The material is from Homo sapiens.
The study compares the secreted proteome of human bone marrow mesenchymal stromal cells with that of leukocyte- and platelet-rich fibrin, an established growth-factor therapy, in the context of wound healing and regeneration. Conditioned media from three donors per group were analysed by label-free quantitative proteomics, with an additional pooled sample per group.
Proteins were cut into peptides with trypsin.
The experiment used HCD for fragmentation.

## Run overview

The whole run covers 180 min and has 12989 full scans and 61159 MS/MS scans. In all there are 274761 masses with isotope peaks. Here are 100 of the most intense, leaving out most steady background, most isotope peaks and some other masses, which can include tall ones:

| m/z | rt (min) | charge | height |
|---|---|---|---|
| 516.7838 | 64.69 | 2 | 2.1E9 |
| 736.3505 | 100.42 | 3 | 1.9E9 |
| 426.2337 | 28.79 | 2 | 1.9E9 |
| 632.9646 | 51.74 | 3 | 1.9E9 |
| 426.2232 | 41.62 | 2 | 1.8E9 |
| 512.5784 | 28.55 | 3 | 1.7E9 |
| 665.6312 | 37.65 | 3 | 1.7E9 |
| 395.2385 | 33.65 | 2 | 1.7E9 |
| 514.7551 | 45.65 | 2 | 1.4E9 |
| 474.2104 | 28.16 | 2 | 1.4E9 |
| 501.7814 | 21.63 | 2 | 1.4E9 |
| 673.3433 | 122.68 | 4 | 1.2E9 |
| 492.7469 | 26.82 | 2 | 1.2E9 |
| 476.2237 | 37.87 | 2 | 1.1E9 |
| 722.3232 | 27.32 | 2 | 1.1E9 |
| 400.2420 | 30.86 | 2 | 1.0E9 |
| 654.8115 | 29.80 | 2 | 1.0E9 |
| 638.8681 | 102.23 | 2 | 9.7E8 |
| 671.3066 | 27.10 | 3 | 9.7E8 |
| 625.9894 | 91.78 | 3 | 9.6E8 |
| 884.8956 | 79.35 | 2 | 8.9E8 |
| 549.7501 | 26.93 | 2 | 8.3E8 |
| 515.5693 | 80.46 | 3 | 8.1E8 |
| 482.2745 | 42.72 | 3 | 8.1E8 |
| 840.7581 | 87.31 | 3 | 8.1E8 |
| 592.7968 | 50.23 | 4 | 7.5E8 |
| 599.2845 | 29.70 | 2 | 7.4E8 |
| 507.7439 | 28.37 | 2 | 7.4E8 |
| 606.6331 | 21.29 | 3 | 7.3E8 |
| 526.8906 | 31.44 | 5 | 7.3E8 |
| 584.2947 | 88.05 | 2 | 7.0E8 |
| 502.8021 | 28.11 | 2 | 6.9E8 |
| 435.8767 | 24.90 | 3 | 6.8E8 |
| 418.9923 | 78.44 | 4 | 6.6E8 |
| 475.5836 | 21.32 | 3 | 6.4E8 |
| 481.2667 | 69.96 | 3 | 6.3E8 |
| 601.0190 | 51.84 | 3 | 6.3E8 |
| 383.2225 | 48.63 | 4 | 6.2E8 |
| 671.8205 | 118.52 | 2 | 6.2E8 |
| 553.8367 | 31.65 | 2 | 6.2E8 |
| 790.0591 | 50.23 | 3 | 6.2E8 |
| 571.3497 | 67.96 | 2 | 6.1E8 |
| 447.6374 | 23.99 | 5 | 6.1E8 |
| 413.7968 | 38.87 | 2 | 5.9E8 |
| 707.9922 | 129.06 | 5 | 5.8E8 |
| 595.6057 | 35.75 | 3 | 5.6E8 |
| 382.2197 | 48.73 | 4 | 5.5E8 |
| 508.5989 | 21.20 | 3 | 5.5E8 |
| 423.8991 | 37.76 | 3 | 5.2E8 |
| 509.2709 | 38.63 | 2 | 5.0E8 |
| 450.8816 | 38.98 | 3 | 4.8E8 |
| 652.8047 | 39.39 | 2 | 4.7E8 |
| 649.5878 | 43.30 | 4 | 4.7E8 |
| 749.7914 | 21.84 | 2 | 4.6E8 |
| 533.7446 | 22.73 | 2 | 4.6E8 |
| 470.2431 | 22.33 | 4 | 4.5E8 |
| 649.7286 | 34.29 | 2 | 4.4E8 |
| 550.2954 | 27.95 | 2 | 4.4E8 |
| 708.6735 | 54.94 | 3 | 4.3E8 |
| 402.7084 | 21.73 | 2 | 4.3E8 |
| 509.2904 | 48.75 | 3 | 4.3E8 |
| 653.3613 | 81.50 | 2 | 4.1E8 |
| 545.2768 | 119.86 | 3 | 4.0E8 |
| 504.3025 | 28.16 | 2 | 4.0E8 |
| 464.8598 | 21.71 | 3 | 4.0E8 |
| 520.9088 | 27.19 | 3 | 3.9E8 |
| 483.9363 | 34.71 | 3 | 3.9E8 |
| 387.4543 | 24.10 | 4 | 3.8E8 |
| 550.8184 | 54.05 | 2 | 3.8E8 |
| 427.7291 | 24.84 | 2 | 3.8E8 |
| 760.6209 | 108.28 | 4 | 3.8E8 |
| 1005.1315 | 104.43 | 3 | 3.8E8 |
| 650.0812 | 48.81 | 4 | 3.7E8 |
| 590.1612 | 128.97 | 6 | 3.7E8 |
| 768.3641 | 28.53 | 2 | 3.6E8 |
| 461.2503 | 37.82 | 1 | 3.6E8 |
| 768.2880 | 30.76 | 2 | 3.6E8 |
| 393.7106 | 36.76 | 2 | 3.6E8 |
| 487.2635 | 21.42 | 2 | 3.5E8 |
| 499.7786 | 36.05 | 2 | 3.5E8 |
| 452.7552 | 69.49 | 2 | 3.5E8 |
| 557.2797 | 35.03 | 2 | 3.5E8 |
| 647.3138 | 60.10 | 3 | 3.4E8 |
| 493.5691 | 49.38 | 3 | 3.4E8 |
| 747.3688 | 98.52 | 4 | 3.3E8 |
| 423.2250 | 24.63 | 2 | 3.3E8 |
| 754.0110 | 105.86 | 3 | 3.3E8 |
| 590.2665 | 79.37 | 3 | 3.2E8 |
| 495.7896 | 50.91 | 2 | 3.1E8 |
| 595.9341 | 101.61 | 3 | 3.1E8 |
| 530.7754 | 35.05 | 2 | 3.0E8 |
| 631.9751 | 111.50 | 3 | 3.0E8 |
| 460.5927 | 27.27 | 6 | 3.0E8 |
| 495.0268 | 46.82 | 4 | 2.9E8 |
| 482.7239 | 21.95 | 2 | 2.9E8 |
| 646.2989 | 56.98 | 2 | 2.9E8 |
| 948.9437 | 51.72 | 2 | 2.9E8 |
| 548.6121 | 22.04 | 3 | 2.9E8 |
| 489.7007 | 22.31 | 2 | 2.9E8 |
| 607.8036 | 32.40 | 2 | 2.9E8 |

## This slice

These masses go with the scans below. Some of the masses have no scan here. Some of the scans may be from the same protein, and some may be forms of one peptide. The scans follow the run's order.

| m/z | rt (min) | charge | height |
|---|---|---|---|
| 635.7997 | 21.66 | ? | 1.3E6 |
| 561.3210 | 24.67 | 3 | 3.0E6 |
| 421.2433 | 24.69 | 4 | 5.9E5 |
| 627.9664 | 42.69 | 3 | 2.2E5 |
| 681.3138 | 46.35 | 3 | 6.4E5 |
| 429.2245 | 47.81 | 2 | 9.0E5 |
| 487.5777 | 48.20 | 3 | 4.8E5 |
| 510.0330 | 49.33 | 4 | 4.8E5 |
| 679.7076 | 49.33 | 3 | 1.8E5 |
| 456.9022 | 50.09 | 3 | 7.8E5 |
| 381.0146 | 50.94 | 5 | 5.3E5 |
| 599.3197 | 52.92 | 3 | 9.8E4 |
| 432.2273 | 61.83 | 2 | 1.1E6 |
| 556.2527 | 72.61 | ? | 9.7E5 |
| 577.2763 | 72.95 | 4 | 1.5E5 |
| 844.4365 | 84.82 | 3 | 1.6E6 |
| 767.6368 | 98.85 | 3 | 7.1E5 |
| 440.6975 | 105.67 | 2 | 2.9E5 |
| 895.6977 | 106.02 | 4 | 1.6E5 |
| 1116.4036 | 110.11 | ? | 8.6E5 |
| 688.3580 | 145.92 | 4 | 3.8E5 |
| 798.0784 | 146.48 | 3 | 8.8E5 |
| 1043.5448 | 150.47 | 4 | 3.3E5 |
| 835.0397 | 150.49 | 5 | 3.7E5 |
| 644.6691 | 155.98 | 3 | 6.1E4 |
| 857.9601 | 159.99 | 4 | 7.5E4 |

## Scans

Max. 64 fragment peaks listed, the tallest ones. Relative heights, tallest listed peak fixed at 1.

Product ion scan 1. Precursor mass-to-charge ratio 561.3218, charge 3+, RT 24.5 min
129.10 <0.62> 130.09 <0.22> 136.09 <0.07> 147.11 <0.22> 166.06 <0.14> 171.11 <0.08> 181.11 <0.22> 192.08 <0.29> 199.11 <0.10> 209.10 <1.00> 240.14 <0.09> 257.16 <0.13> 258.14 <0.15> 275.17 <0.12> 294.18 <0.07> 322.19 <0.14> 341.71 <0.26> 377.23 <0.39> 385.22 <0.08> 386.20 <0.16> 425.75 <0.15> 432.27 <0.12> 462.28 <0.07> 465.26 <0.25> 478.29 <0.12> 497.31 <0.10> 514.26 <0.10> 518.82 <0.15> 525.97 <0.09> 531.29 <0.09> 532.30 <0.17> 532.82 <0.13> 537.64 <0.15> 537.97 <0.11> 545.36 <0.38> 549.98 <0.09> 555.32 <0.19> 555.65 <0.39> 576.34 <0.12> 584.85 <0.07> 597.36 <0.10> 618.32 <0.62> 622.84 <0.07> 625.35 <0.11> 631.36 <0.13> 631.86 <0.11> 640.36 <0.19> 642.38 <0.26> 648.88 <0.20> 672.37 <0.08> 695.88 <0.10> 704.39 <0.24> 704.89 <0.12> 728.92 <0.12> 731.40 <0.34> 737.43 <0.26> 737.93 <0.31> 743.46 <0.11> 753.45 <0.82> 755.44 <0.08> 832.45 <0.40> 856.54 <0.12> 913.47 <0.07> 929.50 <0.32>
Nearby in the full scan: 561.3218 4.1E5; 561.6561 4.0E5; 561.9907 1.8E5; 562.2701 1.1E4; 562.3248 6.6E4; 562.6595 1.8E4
Explained peaks:
  147.11 y1
  275.17 y2
  531.29 y4
  618.32 y5
  731.40 y6
  832.45 y7
  929.50 y8
  465.26 y8^2
  737.43 y12^2
  537.64 y13^3
  209.10 b2
  322.19 b3
  478.29 b4
  625.35 b5
  753.45 b6
  377.23 b6^2
  425.75 b7^2
  532.82 b9^2
  576.34 b10^2
  640.36 b11^2
  704.39 b12^2
  129.10 y1-H2O
  130.09 y1-NH3
  257.16 y2-H2O
  258.14 y2-NH3
  386.20 y3-NH3
  514.26 y4-NH3
  672.37 y11-NH3^2
  728.92 y12-NH3^2
  631.36 b11-H2O^2
  631.86 b11-NH3^2
  695.88 b12-NH3^2
  181.11 a2
  597.36 a5
  555.32 precursor-H2O^3
  555.65 precursor-NH3^3
  171.11 internal PT-CO
  199.11 internal PT
  545.36 internal IRFK
  737.93 y12^2 isotope
Suggested sequence: AHIRFKPTLSQQQK, probability 99%
Protein: Inter-alpha-trypsin inhibitor heavy chain H4 (ITIH4, Q14624)

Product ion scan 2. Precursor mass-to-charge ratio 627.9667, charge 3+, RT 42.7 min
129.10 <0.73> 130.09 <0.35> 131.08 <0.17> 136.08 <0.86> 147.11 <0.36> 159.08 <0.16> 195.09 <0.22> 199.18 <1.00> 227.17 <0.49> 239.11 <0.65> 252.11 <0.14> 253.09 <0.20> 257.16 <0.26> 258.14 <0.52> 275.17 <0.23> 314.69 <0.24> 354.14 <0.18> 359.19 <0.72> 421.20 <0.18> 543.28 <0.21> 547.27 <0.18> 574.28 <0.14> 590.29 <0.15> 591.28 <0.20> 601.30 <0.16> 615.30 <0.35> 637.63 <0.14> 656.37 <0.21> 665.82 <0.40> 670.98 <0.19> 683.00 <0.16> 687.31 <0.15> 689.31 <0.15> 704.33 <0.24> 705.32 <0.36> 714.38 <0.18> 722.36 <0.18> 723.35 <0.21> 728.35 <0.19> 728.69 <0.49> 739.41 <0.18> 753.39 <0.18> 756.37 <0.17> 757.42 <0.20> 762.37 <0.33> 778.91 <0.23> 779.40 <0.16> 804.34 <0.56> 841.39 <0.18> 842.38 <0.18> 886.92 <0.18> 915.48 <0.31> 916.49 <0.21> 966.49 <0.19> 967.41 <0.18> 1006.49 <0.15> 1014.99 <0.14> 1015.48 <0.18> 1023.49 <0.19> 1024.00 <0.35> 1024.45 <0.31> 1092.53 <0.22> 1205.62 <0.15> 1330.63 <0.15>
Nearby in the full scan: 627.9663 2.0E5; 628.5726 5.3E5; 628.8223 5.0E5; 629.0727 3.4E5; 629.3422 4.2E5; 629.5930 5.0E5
Explained peaks:
  147.11 y1
  359.19 y3
  574.28 y5
  689.31 y6
  804.34 y7
  967.41 y8
  159.08 b2
  543.28 b5
  656.37 b6
  757.42 b7
  915.48 b9
  129.10 y1-H2O
  130.09 y1-NH3
  739.41 b7-H2O
  131.08 a2
  136.08 imm. Y
Suggested sequence: SAIRDLTTGYDDSQPDK, probability 99%
Protein: Phosphopentomutase (PGM2, Q96G03)

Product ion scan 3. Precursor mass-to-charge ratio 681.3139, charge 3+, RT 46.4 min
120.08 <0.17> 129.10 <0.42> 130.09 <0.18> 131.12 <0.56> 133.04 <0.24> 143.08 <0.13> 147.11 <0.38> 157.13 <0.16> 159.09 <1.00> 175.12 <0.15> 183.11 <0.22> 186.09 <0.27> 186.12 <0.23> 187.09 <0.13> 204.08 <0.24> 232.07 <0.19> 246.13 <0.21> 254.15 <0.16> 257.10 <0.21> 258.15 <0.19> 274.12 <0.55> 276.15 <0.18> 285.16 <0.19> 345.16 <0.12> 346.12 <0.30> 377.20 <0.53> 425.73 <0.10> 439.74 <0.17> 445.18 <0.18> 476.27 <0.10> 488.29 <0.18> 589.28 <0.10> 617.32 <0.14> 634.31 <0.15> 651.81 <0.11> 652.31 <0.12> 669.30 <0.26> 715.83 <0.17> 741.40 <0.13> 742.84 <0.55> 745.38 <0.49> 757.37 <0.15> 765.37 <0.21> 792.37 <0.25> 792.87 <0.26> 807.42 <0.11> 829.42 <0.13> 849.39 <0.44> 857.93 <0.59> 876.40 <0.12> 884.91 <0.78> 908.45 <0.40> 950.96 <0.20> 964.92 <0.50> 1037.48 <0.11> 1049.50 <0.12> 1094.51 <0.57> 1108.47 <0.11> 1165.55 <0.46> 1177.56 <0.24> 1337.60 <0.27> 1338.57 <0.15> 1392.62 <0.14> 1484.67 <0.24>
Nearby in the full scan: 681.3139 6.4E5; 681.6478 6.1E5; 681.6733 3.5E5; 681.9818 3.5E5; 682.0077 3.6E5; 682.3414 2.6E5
Explained peaks:
  147.11 y1
  276.15 y2
  377.20 y3
  476.27 y4
  1049.50 y9
  1177.56 y11
  589.28 y11^2
  1337.60 y12
  669.30 y12^2
  1484.67 y13
  742.84 y13^2
  792.37 y14^2
  849.39 y15^2
  884.91 y16^2
  964.92 y17^2
  274.12 b2
  345.16 b3
  129.10 y1-H2O
  130.09 y1-NH3
  258.15 y2-H2O
  876.40 y16-NH3^2
  246.13 a2
  186.09 internal GAG
  285.16 internal ANV
  346.12 internal C(cam)AN
  445.18 internal C(cam)ANV
  120.08 imm. F
  133.04 imm. C(cam)
  792.87 y14^2 isotope
Suggested sequence: IC(cam)ANVFC(cam)GAGREC(cam)AVTEK, probability 99%
Protein: Follistatin-related protein 1 (FSTL1, Q12841)

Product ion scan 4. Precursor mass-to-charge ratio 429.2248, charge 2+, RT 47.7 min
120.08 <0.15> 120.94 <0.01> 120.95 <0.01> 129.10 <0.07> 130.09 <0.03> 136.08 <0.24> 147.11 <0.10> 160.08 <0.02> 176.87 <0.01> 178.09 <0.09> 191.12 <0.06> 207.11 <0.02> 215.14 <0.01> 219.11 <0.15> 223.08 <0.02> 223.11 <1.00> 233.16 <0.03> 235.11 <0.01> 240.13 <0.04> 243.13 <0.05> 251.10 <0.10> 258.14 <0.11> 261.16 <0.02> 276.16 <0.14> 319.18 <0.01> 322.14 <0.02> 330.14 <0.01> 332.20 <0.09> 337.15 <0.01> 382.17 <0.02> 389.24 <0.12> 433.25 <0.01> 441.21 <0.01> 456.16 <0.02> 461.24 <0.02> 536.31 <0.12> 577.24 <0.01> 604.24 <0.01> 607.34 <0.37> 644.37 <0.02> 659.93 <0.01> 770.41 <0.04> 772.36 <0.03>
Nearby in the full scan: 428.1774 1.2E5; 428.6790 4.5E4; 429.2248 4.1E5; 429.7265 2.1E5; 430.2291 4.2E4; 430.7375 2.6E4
Explained peaks:
  147.11 y1
  276.16 y2
  389.24 y3
  536.31 y4
  607.34 y5
  770.41 y6
  251.10 b2
  322.14 b3
  129.10 y1-H2O
  130.09 y1-NH3
  258.14 y2-H2O
  223.11 a2
  191.12 internal AF-CO
  207.11 internal YA-CO
  215.14 internal LE-CO
  219.11 internal AF
  233.16 internal FL-CO
  235.11 internal YA
  243.13 internal LE
  261.16 internal FL
  332.20 internal AFL
  382.17 internal YAF
  461.24 internal AFLE
  120.08 imm. F
  136.08 imm. Y
Suggested sequence: SYAFLEK, probability 99%
Protein: Inter-alpha-trypsin inhibitor heavy chain H4 (ITIH4, Q14624)

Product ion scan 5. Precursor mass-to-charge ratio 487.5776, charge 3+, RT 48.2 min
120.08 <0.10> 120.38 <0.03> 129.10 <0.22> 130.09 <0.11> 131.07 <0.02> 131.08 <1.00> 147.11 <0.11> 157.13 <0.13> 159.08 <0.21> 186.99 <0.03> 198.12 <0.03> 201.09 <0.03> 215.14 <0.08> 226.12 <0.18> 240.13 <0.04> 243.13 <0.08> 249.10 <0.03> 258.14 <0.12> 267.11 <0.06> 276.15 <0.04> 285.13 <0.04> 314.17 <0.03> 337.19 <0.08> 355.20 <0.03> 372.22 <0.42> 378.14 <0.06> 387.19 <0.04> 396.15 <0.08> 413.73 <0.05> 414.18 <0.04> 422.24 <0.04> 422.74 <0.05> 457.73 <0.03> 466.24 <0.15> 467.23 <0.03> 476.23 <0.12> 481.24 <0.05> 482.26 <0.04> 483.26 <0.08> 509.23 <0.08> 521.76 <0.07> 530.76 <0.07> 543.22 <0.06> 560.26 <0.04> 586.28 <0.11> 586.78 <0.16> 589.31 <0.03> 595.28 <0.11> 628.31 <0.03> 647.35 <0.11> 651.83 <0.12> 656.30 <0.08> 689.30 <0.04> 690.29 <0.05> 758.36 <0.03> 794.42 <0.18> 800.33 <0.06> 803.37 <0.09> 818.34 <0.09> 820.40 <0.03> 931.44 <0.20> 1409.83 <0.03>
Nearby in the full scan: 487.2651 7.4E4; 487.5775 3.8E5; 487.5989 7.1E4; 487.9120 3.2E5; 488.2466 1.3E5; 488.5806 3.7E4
Explained peaks:
  147.11 y1
  372.22 y3
  647.35 y5
  794.42 y6
  466.24 y7^2
  530.76 y8^2
  595.28 y9^2
  651.83 y10^2
  159.08 b2
  129.10 y1-H2O
  130.09 y1-NH3
  258.14 y2-NH3
  355.20 y3-NH3
  483.26 y4-NH3
  457.73 y7-NH3^2
  521.76 y8-H2O^2
  586.28 y9-H2O^2
  131.08 a2
  198.12 internal QP-CO
  215.14 internal IE-CO
  226.12 internal QP
  243.13 internal IE
  249.10 internal EH-H2O
  267.11 internal EH
  285.13 internal HF
  314.17 internal AIE
  378.14 internal EEH-H2O
  396.15 internal EEH
  414.18 internal EHF
  509.23 internal IEEH
  560.26 internal HFFQ
  120.08 imm. F
  586.78 y9-H2O^2 isotope
Suggested sequence: SAIEEHFFQPQK, probability 99%
Protein: Phosphopentomutase (PGM2, Q96G03)

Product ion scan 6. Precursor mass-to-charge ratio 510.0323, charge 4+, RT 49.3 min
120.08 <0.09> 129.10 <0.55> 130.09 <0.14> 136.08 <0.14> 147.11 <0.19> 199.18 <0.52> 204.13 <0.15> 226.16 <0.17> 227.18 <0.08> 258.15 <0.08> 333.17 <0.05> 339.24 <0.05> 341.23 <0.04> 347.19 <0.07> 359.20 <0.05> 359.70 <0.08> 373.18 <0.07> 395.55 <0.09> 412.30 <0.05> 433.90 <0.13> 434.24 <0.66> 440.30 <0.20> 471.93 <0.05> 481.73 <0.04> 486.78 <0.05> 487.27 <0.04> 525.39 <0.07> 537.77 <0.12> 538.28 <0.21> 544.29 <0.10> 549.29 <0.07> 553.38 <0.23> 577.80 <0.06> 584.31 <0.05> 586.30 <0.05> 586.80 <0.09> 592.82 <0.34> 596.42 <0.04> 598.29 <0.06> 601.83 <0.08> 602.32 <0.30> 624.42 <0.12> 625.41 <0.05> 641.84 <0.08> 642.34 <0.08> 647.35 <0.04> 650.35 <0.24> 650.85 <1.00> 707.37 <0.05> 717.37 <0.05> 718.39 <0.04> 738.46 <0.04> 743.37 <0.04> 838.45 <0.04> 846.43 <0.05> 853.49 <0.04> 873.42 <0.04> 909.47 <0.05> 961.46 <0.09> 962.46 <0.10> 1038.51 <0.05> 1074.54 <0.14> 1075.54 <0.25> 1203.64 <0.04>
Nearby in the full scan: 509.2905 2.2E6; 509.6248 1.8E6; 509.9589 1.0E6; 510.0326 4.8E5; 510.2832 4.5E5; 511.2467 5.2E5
Explained peaks:
  147.11 y1
  347.19 y3
  486.78 y9^2
  544.29 y10^2
  592.82 y11^2
  395.55 y11^3
  341.23 b3
  440.30 b4
  553.38 b5
  624.42 b6
  738.46 b7
  853.49 b8
  129.10 y1-H2O
  130.09 y1-NH3
  258.15 y2-H2O
  584.31 y11-NH3^2
  412.30 a4
  525.39 a5
Suggested sequence: ARIVLANDPDADRLAVAEK, probability 99%
Protein: Phosphopentomutase (PGM2, Q96G03)

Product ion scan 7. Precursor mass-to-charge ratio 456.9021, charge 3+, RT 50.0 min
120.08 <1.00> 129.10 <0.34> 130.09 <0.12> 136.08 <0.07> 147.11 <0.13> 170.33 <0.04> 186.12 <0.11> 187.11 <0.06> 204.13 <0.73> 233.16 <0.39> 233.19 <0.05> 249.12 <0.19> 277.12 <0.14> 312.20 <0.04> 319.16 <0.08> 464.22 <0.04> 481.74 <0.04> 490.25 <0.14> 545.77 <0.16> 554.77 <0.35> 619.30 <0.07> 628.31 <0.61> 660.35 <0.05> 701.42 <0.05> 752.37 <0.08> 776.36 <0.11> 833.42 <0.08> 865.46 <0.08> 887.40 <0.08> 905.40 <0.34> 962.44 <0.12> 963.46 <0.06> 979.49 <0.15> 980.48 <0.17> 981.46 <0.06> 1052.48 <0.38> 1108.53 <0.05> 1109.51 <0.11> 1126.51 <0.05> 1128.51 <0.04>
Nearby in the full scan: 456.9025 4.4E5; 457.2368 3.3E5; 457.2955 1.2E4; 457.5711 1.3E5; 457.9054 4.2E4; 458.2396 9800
Explained peaks:
  147.11 y1
  204.13 y2
  319.16 y3
  752.37 y6
  865.46 y7
  979.49 y8
  490.25 y8^2
  1108.53 y9
  554.77 y9^2
  628.31 y10^2
  129.10 y1-H2O
  130.09 y1-NH3
  186.12 y2-H2O
  187.11 y2-NH3
  481.74 y8-NH3^2
  545.77 y9-H2O^2
  619.30 y10-H2O^2
  233.16 a2
  249.12 internal FE-CO
  277.12 internal FE
  120.08 imm. F
  136.08 imm. Y
Suggested sequence: LFENLRNYDGK, probability 99%
Protein: Phosphopentomutase (PGM2, Q96G03)

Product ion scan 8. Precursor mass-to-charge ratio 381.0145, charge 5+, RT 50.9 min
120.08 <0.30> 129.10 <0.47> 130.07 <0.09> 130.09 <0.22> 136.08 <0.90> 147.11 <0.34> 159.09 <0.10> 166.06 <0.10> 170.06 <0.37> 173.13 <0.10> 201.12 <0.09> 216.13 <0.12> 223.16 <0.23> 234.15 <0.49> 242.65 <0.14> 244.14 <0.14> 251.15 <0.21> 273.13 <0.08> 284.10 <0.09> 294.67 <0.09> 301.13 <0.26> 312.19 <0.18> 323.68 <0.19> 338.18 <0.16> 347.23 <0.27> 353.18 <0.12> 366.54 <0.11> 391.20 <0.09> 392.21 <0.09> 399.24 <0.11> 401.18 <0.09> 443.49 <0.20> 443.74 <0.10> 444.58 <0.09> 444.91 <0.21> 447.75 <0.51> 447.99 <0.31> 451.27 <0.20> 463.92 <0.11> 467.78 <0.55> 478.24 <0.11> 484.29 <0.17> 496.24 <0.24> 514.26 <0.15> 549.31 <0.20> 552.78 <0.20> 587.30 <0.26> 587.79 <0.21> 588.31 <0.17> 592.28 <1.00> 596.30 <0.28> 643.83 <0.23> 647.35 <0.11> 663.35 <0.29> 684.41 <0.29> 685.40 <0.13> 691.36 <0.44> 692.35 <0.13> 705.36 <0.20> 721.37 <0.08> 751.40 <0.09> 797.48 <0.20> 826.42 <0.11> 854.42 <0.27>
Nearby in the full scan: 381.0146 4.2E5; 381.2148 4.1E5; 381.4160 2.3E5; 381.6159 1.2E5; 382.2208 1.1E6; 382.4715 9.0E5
Explained peaks:
  147.11 y1
  234.15 y2
  347.23 y3
  484.29 y4
  242.65 y4^2
  684.41 y6
  797.48 y7
  399.24 y7^2
  467.78 y8^2
  312.19 y8^3
  549.31 y9^2
  366.54 y9^3
  201.12 b2
  705.36 b6
  353.18 b6^2
  552.78 b9^2
  129.10 y1-H2O
  130.09 y1-NH3
  216.13 y2-H2O
  647.35 y11-NH3^2
  244.14 b4-NH3^2
  643.83 b11-H2O^2
  173.13 a2
  223.16 internal HL-CO
  251.15 internal HL
  273.13 internal YH-CO
  301.13 internal YH
  338.18 internal HLS
  451.27 internal HLSI
  478.24 internal SRFS
  120.08 imm. F
  136.08 imm. Y
Suggested sequence: ISRFSNVYHLSIHISK, probability 99%
Protein: PITH domain-containing protein 1 (PITHD1, Q9GZP4)

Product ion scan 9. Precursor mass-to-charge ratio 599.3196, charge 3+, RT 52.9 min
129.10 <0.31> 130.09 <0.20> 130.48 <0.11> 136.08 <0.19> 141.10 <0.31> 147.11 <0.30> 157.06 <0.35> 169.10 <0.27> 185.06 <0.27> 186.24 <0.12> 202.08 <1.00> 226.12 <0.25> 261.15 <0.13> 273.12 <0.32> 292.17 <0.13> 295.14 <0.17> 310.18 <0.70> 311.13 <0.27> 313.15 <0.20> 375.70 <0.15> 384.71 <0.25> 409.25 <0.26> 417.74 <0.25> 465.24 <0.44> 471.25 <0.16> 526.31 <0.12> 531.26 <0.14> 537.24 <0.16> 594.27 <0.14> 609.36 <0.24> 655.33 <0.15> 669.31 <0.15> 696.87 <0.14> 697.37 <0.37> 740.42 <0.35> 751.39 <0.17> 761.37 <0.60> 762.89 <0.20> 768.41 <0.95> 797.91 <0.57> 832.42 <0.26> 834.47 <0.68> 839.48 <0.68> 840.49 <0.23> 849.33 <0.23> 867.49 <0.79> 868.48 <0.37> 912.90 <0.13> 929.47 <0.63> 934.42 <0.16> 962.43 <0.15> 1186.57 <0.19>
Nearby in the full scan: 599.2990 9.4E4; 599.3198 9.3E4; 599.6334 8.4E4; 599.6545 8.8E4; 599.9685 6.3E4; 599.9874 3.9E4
Explained peaks:
  147.11 y1
  261.15 y2
  761.37 y7
  832.42 y8
  929.47 y9
  465.24 y9^2
  471.25 b3
  655.33 b5
  768.41 b6
  384.71 b6^2
  867.49 b7
  129.10 y1-H2O
  130.09 y1-NH3
  751.39 b6-NH3
  375.70 b6-H2O^2
  740.42 a6
Suggested sequence: QWRPSLVPASAENVNK, probability 99%
Protein: Inter-alpha-trypsin inhibitor heavy chain H4 (ITIH4, Q14624)

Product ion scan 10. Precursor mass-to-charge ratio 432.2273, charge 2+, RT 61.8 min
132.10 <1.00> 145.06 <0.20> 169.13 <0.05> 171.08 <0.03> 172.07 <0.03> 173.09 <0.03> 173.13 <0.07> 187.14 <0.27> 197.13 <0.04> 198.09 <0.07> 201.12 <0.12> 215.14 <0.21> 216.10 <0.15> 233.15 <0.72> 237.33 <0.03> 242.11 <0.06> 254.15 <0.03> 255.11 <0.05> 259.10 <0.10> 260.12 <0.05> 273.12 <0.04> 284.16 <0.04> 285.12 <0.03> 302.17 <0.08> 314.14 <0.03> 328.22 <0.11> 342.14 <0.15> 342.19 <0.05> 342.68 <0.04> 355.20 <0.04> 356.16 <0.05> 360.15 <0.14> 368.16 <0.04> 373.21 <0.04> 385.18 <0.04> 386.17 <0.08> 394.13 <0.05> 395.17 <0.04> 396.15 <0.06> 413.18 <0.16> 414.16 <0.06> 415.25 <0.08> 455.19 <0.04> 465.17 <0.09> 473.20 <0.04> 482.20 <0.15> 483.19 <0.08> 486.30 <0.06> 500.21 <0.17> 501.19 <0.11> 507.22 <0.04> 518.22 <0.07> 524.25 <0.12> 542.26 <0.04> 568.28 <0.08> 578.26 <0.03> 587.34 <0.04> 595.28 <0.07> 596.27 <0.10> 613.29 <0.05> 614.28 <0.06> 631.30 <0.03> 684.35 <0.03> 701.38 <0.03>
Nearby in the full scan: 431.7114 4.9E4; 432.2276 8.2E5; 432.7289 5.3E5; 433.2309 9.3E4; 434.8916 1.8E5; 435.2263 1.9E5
Explained peaks:
  132.10 y1
  233.15 y2
  145.06 b2
  259.10 b3
  360.15 b4
  518.22 b6
  631.30 b7
  215.14 y2-H2O
  328.22 y3-H2O
  415.25 y4-H2O
  486.30 y5-H2O
  587.34 y6-H2O
  701.38 y7-H2O
  342.14 b4-H2O
  413.18 b5-H2O
  414.16 b5-NH3
  500.21 b6-H2O
  501.19 b6-NH3
  614.28 b7-NH3
  172.07 internal GN
  173.09 internal TA
  173.13 internal SL-CO
  198.09 internal NT-H2O
  201.12 internal SL
  216.10 internal NT
  242.11 internal TAS-H2O
  255.11 internal GNT-H2O
  260.12 internal TAS
  273.12 internal GNT
  284.16 internal SLT-H2O
  302.17 internal SLT
  373.21 internal TASL
Suggested sequence: SGNTASLTI, probability 99%
Protein: Immunoglobulin lambda variable 2-11 (IGLV2-11, P01706) (or a close relative)

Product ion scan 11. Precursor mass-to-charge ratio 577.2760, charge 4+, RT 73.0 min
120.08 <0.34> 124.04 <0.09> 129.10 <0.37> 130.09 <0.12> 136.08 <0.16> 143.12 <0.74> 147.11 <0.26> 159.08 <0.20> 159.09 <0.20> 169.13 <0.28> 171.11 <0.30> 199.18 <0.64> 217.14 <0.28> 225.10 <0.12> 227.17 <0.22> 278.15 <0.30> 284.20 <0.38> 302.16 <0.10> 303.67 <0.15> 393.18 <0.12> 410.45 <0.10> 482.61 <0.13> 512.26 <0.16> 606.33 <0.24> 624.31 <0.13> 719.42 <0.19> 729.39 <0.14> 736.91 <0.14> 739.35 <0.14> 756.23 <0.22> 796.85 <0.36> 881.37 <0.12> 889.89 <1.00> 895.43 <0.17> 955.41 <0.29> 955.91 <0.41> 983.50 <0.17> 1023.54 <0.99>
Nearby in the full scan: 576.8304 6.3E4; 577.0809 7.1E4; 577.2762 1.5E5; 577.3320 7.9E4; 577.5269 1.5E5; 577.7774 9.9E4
Explained peaks:
  147.11 y1
  1023.54 y8
  512.26 y8^2
  624.31 y10^2
  739.35 y12^2
  796.85 y13^2
  889.89 y15^2
  955.41 y16^2
  171.11 b2
  284.20 b3
  129.10 y1-H2O
  130.09 y1-NH3
  881.37 y15-NH3^2
  143.12 a2
  199.18 internal II-CO
  225.10 internal SH
  227.17 internal II
  136.08 imm. Y
  955.91 y16^2 isotope
Suggested sequence: GIIIMGEDDDSHPSEMRLYK, probability 90%
Protein: PITH domain-containing protein 1 (PITHD1, Q9GZP4)

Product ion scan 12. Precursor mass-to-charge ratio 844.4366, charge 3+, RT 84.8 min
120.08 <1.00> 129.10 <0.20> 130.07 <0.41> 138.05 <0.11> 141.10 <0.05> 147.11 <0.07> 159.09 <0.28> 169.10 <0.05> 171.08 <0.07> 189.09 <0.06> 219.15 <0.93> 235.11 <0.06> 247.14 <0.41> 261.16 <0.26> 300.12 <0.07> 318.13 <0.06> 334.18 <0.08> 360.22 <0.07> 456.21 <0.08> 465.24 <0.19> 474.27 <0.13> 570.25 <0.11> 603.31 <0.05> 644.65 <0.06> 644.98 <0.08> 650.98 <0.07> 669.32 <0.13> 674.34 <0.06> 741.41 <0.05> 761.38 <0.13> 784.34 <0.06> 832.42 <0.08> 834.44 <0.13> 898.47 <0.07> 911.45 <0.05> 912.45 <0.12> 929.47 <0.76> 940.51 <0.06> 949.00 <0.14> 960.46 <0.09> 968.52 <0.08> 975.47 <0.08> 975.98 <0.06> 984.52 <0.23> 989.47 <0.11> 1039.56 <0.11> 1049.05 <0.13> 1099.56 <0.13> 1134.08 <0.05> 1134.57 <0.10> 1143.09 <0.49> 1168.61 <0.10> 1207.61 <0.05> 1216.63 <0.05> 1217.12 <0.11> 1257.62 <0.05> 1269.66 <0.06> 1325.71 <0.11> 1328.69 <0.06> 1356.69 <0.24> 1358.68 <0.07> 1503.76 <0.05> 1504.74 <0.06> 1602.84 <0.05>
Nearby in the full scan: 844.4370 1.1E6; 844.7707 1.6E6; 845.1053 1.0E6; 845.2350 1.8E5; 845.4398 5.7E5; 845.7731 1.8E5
Relative to scan 9, this peptide measures about 735.35 Da heavier. The peaks in common include that scan's y1, y2, y7, y8, y9 and y9^2. Moved by the same mass: scan 9's b6 to 1503.76 (b13 here), b7 to 1602.84 (b14 here).
Explained peaks:
  147.11 y1
  261.16 y2
  360.22 y3
  474.27 y4
  603.31 y5
  674.34 y6
  761.38 y7
  832.42 y8
  929.47 y9
  465.24 y9^2
  1325.71 y13
  741.41 y14^2
  834.44 y15^2
  898.47 y16^2
  949.00 y17^2
  984.52 y18^2
  1049.05 y19^2
  1099.56 y20^2
  1143.09 y21^2
  1216.63 y22^2
  247.14 b2
  334.18 b3
  1503.76 b13
  1602.84 b14
  129.10 y1-H2O
  911.45 y9-H2O
  912.45 y9-NH3
  1134.08 y21-H2O^2
  1134.57 y21-NH3^2
  1207.61 y22-H2O^2
  219.15 a2
  141.10 internal PA-CO
  169.10 internal PA
  171.08 internal ST-H2O
  189.09 internal ST
  235.11 internal FS
  456.21 internal PASAE
  570.25 internal PASAEN
  120.08 imm. F
  159.09 imm. W
  1217.12 y22^2 isotope
Suggested sequence: VFSTEATQWRPSLVPASAENVNK, probability 99%
Protein: Inter-alpha-trypsin inhibitor heavy chain H4 (ITIH4, Q14624)

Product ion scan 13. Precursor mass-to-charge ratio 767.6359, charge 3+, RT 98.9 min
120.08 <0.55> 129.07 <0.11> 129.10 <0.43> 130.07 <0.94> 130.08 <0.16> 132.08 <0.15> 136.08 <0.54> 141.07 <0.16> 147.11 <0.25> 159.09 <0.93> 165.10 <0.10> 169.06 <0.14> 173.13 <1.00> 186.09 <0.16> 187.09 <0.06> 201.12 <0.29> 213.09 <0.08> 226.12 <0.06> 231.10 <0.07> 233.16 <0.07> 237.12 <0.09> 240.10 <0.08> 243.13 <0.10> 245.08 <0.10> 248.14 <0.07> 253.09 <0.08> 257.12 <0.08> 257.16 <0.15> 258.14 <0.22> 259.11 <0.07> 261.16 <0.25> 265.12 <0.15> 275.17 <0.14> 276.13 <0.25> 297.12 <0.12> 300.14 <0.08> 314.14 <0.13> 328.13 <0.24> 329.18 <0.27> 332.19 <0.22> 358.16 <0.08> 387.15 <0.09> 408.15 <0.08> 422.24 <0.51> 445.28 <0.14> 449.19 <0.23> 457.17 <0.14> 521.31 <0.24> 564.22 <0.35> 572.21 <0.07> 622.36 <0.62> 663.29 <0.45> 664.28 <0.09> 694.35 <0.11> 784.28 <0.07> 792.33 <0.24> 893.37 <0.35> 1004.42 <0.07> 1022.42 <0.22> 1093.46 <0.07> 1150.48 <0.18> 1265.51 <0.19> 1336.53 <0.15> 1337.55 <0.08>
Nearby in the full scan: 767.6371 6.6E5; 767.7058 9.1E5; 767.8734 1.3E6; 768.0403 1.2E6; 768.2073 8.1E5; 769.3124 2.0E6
Explained peaks:
  449.19 y3
  564.22 y4
  663.29 y5
  792.33 y6
  893.37 y7
  1022.42 y8
  1093.46 y9
  1150.48 y10
  1265.51 y11
  1336.53 y12
  328.13 b3
  457.17 b4
  572.21 b5
  1004.42 y8-H2O
  784.28 b7-H2O
  300.14 a3
  358.16 internal LED
  136.08 imm. Y
Suggested sequence: C(pyrocam)ALEDETYADGAETEVDC(cam)NR, probability 70%
Protein: Follistatin-related protein 1 (FSTL1, Q12841), if the peptide is right

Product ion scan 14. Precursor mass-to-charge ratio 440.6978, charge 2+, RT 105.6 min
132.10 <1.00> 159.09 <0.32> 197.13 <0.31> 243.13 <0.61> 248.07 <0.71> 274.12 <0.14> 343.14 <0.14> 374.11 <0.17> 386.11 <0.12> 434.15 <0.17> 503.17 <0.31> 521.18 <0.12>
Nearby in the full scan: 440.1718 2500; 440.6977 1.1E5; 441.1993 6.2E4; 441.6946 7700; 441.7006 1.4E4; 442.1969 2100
Explained peaks:
  132.10 y1
  248.07 b2
  434.15 b3
  521.18 b4
  243.13 y2-H2O
  503.17 b4-H2O
  274.12 internal WS
  159.09 imm. W
Suggested sequence: SC(cam)WSVEL, probability 98%
Protein: Inter-alpha-trypsin inhibitor heavy chain H4 (ITIH4, Q14624)

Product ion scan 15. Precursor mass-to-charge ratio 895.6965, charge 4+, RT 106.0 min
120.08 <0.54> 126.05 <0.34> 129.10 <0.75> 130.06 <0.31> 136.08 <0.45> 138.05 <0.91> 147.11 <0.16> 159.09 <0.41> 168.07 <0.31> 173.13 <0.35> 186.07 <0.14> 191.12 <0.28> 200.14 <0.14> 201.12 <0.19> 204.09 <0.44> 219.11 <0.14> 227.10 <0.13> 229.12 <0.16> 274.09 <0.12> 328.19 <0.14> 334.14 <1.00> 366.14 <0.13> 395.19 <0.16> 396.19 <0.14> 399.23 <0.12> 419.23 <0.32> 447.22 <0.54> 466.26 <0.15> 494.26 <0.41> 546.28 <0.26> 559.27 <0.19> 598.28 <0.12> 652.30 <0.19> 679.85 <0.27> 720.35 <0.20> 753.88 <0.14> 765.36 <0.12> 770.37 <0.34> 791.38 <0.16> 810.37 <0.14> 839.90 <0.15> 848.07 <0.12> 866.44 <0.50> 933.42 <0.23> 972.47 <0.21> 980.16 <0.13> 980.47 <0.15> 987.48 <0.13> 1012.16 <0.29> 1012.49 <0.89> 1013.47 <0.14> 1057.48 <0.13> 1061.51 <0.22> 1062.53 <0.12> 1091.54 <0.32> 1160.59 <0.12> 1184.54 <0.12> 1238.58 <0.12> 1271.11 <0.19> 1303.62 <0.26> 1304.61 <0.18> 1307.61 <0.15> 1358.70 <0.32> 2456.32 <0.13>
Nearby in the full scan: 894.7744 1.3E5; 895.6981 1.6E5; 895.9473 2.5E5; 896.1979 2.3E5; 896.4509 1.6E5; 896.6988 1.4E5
Explained peaks:
  147.11 y1
  559.27 y5
  770.37 y7
  933.42 y8
  1061.51 y9
  1160.59 y10
  1358.70 y12
  679.85 y12^2
  866.44 y15^2
  972.47 y17^2
  1271.11 y22^2
  1012.16 y27^3
  219.11 b2
  334.14 b3
  447.22 b4
  546.28 b5
  129.10 y1-H2O
  191.12 a2
  419.23 a4
  328.19 internal DLV
  395.19 internal PPEA
  494.26 internal PPEAV
  598.28 internal PEQKD
  120.08 imm. F
  136.08 imm. Y
  1012.49 y27^3 isotope
Suggested sequence: AFDLVPPEAVPEQKDPDPEFPTVKYPNPEEGK, probability 90%
Protein: Phosphopentomutase (PGM2, Q96G03)

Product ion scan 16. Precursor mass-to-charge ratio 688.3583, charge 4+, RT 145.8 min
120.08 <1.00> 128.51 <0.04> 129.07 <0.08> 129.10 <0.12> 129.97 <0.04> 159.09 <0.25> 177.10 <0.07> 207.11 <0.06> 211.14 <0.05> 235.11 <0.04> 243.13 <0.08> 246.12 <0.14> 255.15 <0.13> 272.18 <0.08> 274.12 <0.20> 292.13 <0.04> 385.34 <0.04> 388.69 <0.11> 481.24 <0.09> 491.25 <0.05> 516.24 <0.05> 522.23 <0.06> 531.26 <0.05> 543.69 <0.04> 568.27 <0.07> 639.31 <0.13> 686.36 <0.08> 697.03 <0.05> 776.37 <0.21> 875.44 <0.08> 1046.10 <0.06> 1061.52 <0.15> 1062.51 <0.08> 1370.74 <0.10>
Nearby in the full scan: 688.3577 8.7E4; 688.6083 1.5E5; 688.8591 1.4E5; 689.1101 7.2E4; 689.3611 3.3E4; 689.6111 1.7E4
Explained peaks:
  255.15 y2
  481.24 y4
  568.27 y5
  639.31 y6
  776.37 y7
  388.69 y7^2
  875.44 y8
  1061.52 y9
  531.26 y9^2
  1370.74 y12
  697.03 y18^3
  129.07 b2
  207.11 internal FS-CO
  211.14 internal PL
  235.11 internal FS
  243.13 internal IE
  246.12 internal SW-CO
  274.12 internal SW
  292.13 internal GFS
  516.24 internal SWIE
  120.08 imm. F
  159.09 imm. W
Suggested sequence: AGFSWIEVTFKNPLVWVHASPEHV, probability 90%
Protein: Inter-alpha-trypsin inhibitor heavy chain H4 (ITIH4, Q14624)

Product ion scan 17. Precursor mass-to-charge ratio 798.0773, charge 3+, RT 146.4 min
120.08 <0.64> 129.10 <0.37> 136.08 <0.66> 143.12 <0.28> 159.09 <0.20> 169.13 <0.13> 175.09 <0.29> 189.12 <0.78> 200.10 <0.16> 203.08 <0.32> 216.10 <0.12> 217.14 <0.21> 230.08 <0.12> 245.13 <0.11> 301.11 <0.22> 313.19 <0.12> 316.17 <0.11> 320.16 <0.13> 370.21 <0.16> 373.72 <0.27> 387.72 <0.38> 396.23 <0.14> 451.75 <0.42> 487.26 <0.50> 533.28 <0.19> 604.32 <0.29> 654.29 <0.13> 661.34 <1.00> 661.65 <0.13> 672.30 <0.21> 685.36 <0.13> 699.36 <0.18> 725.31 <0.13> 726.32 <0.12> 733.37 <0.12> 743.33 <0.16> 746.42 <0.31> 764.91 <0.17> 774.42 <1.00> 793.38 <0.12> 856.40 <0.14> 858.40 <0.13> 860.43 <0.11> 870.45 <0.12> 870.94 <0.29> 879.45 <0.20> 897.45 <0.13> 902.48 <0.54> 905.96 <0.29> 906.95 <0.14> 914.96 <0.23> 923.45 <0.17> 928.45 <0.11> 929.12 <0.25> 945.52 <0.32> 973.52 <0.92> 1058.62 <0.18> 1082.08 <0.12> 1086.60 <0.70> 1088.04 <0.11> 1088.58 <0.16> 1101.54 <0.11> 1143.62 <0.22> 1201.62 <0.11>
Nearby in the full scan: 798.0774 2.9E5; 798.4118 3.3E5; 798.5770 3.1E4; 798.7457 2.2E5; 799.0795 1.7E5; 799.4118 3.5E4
Explained peaks:
  189.12 y2
  320.16 y3
  533.28 b5
  604.32 b6
  661.34 b7
  774.42 b8
  387.72 b8^2
  902.48 b9
  451.75 b9^2
  973.52 b10
  487.26 b10^2
  1086.60 b11
  1143.62 b12
  764.91 b16^2
  879.45 b18^2
  914.96 b19^2
  699.36 b15-H2O^2
  870.45 b18-H2O^2
  870.94 b18-NH3^2
  905.96 b19-H2O^2
  746.42 a8
  945.52 a10
  175.09 internal AM-CO
  200.10 internal QA
  203.08 internal AM
  216.10 internal TN
  217.14 internal ML-CO
  230.08 internal ND
  245.13 internal ML
  301.11 internal NDA
  313.19 internal IQA
  316.17 internal AML
  370.21 internal AGIQ
  120.08 imm. F
Suggested sequence: ARSFAAGIQALGGTNINDAMLMAV, probability 99%
Protein: Inter-alpha-trypsin inhibitor heavy chain H4 (ITIH4, Q14624)

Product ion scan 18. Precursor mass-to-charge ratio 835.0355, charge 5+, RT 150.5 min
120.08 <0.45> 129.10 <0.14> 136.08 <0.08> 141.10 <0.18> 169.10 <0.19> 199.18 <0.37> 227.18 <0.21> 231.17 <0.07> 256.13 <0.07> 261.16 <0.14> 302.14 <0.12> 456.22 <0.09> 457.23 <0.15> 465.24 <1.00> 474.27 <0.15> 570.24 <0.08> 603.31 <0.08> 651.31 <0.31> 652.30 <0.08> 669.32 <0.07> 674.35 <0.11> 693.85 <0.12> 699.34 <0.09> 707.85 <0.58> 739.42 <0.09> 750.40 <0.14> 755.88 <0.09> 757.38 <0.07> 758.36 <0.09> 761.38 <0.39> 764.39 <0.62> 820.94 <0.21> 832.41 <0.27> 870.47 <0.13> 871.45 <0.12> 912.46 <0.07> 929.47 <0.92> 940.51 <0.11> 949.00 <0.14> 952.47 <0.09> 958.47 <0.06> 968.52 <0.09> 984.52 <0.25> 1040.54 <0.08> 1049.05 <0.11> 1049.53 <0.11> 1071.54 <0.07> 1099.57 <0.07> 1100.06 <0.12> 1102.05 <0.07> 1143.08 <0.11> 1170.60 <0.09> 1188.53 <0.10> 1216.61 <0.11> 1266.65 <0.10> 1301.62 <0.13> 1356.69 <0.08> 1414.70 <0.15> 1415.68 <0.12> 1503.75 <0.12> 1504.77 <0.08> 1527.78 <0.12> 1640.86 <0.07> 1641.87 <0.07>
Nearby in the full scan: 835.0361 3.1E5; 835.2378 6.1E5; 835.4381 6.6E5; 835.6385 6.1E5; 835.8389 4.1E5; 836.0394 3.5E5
Compared with scan 12, the neutral mass is about 1639.85 Da heavier. Shared peaks include that scan's y9, y9^2, y17^2, y18^2, y19^2, y20^2, y21^2 and y22^2.
Explained peaks:
  261.16 y2
  474.27 y4
  603.31 y5
  674.35 y6
  761.38 y7
  832.41 y8
  929.47 y9
  465.24 y9^2
  949.00 y17^2
  984.52 y18^2
  1049.05 y19^2
  1099.57 y20^2
  1143.08 y21^2
  1216.61 y22^2
  227.18 b2
  457.23 b4
  1414.70 b12
  707.85 b12^2
  1527.78 b13
  764.39 b13^2
  1640.86 b14
  820.94 b14^2
  870.47 b15^2
  129.10 y1-H2O
  699.34 b12-NH3^2
  755.88 b13-NH3^2
  199.18 a2
  141.10 internal PA-CO
  169.10 internal PA
  256.13 internal PAS
  302.14 internal TEA
  758.36 internal PRDQFN
  120.08 imm. F
  1100.06 y20^2 isotope
  1641.87 b14 isotope
Suggested sequence: ILDDLSPRDQFNLIVFSTEATQWRPSLVPASAENVNK, probability 99%
Protein: Inter-alpha-trypsin inhibitor heavy chain H4 (ITIH4, Q14624)

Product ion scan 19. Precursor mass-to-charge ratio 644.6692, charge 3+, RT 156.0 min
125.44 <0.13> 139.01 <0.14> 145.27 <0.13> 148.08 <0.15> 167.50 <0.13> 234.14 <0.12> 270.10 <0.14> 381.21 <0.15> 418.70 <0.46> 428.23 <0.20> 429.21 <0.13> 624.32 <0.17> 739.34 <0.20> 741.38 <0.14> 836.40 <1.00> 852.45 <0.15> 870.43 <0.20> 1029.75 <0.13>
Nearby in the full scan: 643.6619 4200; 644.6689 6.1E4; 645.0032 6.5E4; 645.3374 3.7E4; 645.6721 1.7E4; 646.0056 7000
Explained peaks:
  234.14 y2
  381.21 y3
  624.32 y5
  739.34 y6
  836.40 y7
  418.70 y7^2
  428.23 b3
  741.38 b6
  870.43 b7
  429.21 internal WLE
Suggested sequence: IQWLEAEIIPDGWFSK, probability 99%
Protein: Follistatin-related protein 1 (FSTL1, Q12841)

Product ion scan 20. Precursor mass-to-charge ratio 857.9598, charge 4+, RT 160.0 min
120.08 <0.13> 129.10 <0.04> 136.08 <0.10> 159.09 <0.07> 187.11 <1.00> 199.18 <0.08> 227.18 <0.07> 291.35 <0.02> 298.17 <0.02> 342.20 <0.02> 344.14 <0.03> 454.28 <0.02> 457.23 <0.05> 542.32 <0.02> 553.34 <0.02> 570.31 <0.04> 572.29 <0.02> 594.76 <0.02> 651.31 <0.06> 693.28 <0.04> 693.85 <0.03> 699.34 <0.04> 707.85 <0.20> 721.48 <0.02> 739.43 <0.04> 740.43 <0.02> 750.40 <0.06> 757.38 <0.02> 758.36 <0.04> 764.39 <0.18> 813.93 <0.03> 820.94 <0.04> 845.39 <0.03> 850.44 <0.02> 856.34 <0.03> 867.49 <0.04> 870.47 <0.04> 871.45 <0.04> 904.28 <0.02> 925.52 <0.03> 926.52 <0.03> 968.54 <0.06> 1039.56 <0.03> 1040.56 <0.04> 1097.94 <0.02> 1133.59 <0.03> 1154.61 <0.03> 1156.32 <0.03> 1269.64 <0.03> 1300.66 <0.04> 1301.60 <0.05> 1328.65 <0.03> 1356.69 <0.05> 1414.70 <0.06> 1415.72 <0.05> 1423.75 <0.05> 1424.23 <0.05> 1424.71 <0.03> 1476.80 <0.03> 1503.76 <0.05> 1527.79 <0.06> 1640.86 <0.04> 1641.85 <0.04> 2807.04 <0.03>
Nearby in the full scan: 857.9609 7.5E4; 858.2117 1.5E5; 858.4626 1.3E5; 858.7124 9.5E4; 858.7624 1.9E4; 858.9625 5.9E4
Relative to scan 18, this peptide measures about 742.33 Da lighter. Shared peaks include scan 18's b4, b12, b12^2, b13, b13^2, b14, b14^2 and b15^2.
Explained peaks:
  187.11 y2
  739.43 y7
  925.52 y8
  227.18 b2
  342.20 b3
  457.23 b4
  570.31 b5
  1300.66 b11
  1414.70 b12
  707.85 b12^2
  1527.79 b13
  764.39 b13^2
  1640.86 b14
  820.94 b14^2
  870.47 b15^2
  1423.75 b24^2
  699.34 b12-NH3^2
  199.18 a2
  344.14 internal LDD
  454.28 internal LSPR
  572.29 internal TQWR
  120.08 imm. F
  159.09 imm. W
  926.52 y8 isotope
  1641.85 b14 isotope
Suggested sequence: ILDDLSPRDQFNLIVFSTEATQWRPSLVPA, probability 90%
Protein: Inter-alpha-trypsin inhibitor heavy chain H4 (ITIH4, Q14624)

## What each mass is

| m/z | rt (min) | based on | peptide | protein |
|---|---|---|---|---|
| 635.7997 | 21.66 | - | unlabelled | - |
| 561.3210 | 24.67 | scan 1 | AHIRFKPTLSQQQK | ITIH4 |
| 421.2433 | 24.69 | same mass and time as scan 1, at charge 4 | AHIRFKPTLSQQQK | ITIH4 |
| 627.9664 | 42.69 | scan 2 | SAIRDLTTGYDDSQPDK | PGM2 |
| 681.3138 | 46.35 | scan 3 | IC(cam)ANVFC(cam)GAGREC(cam)AVTEK | FSTL1 |
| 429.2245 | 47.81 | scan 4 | SYAFLEK | ITIH4 |
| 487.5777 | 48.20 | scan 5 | SAIEEHFFQPQK | PGM2 |
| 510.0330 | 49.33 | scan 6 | ARIVLANDPDADRLAVAEK | PGM2 |
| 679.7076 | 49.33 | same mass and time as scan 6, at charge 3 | ARIVLANDPDADRLAVAEK | PGM2 |
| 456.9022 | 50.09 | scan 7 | LFENLRNYDGK | PGM2 |
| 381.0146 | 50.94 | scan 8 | ISRFSNVYHLSIHISK | PITHD1 |
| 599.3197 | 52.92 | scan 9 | QWRPSLVPASAENVNK | ITIH4 |
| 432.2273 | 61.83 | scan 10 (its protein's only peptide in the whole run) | SGNTASLTI | IGLV2-11 (or a close relative) (rests on one peptide) |
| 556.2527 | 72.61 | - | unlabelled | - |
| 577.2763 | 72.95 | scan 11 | GIIIMGEDDDSHPSEMRLYK | PITHD1 |
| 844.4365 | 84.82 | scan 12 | VFSTEATQWRPSLVPASAENVNK | ITIH4 |
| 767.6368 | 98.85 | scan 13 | C(pyrocam)ALEDETYADGAETEVDC(cam)NR (uncertain) | FSTL1, if the peptide is right |
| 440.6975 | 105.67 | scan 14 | SC(cam)WSVEL | ITIH4 |
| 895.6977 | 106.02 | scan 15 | AFDLVPPEAVPEQKDPDPEFPTVKYPNPEEGK | PGM2 |
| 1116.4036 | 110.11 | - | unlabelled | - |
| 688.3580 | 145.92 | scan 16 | AGFSWIEVTFKNPLVWVHASPEHV | ITIH4 |
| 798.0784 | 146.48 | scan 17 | ARSFAAGIQALGGTNINDAMLMAV | ITIH4 |
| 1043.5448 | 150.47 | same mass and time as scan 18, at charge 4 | ILDDLSPRDQFNLIVFSTEATQWRPSLVPASAENVNK | ITIH4 |
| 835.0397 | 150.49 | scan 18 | ILDDLSPRDQFNLIVFSTEATQWRPSLVPASAENVNK | ITIH4 |
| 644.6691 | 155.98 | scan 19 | IQWLEAEIIPDGWFSK | FSTL1 |
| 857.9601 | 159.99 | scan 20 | ILDDLSPRDQFNLIVFSTEATQWRPSLVPA | ITIH4 |

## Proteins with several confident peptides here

- Scans 1, 4, 9, 12, 14, 16, 17, 18 and 20: 9 peptides of Inter-alpha-trypsin inhibitor heavy chain H4 (ITIH4, Q14624). These scans cover residues 211-224, 300-360, 422-428, 778-801 and 924-930 of its 930 residues.
- Scans 2, 5, 6, 7 and 15: 5 peptides of Phosphopentomutase (PGM2, Q96G03). These scans cover residues 269-300, 315-333, 493-503, 516-532 and 593-604 of its 612 residues.
- Scans 3 and 19: 2 peptides of Follistatin-related protein 1 (FSTL1, Q12841). These scans cover residues 30-47 and 126-141 of its 308 residues. Scan 13 may belong here too.
- Scans 8 and 11: 2 peptides of PITH domain-containing protein 1 (PITHD1, Q9GZP4). These scans cover residues 90-109 and 143-158 of its 211 residues.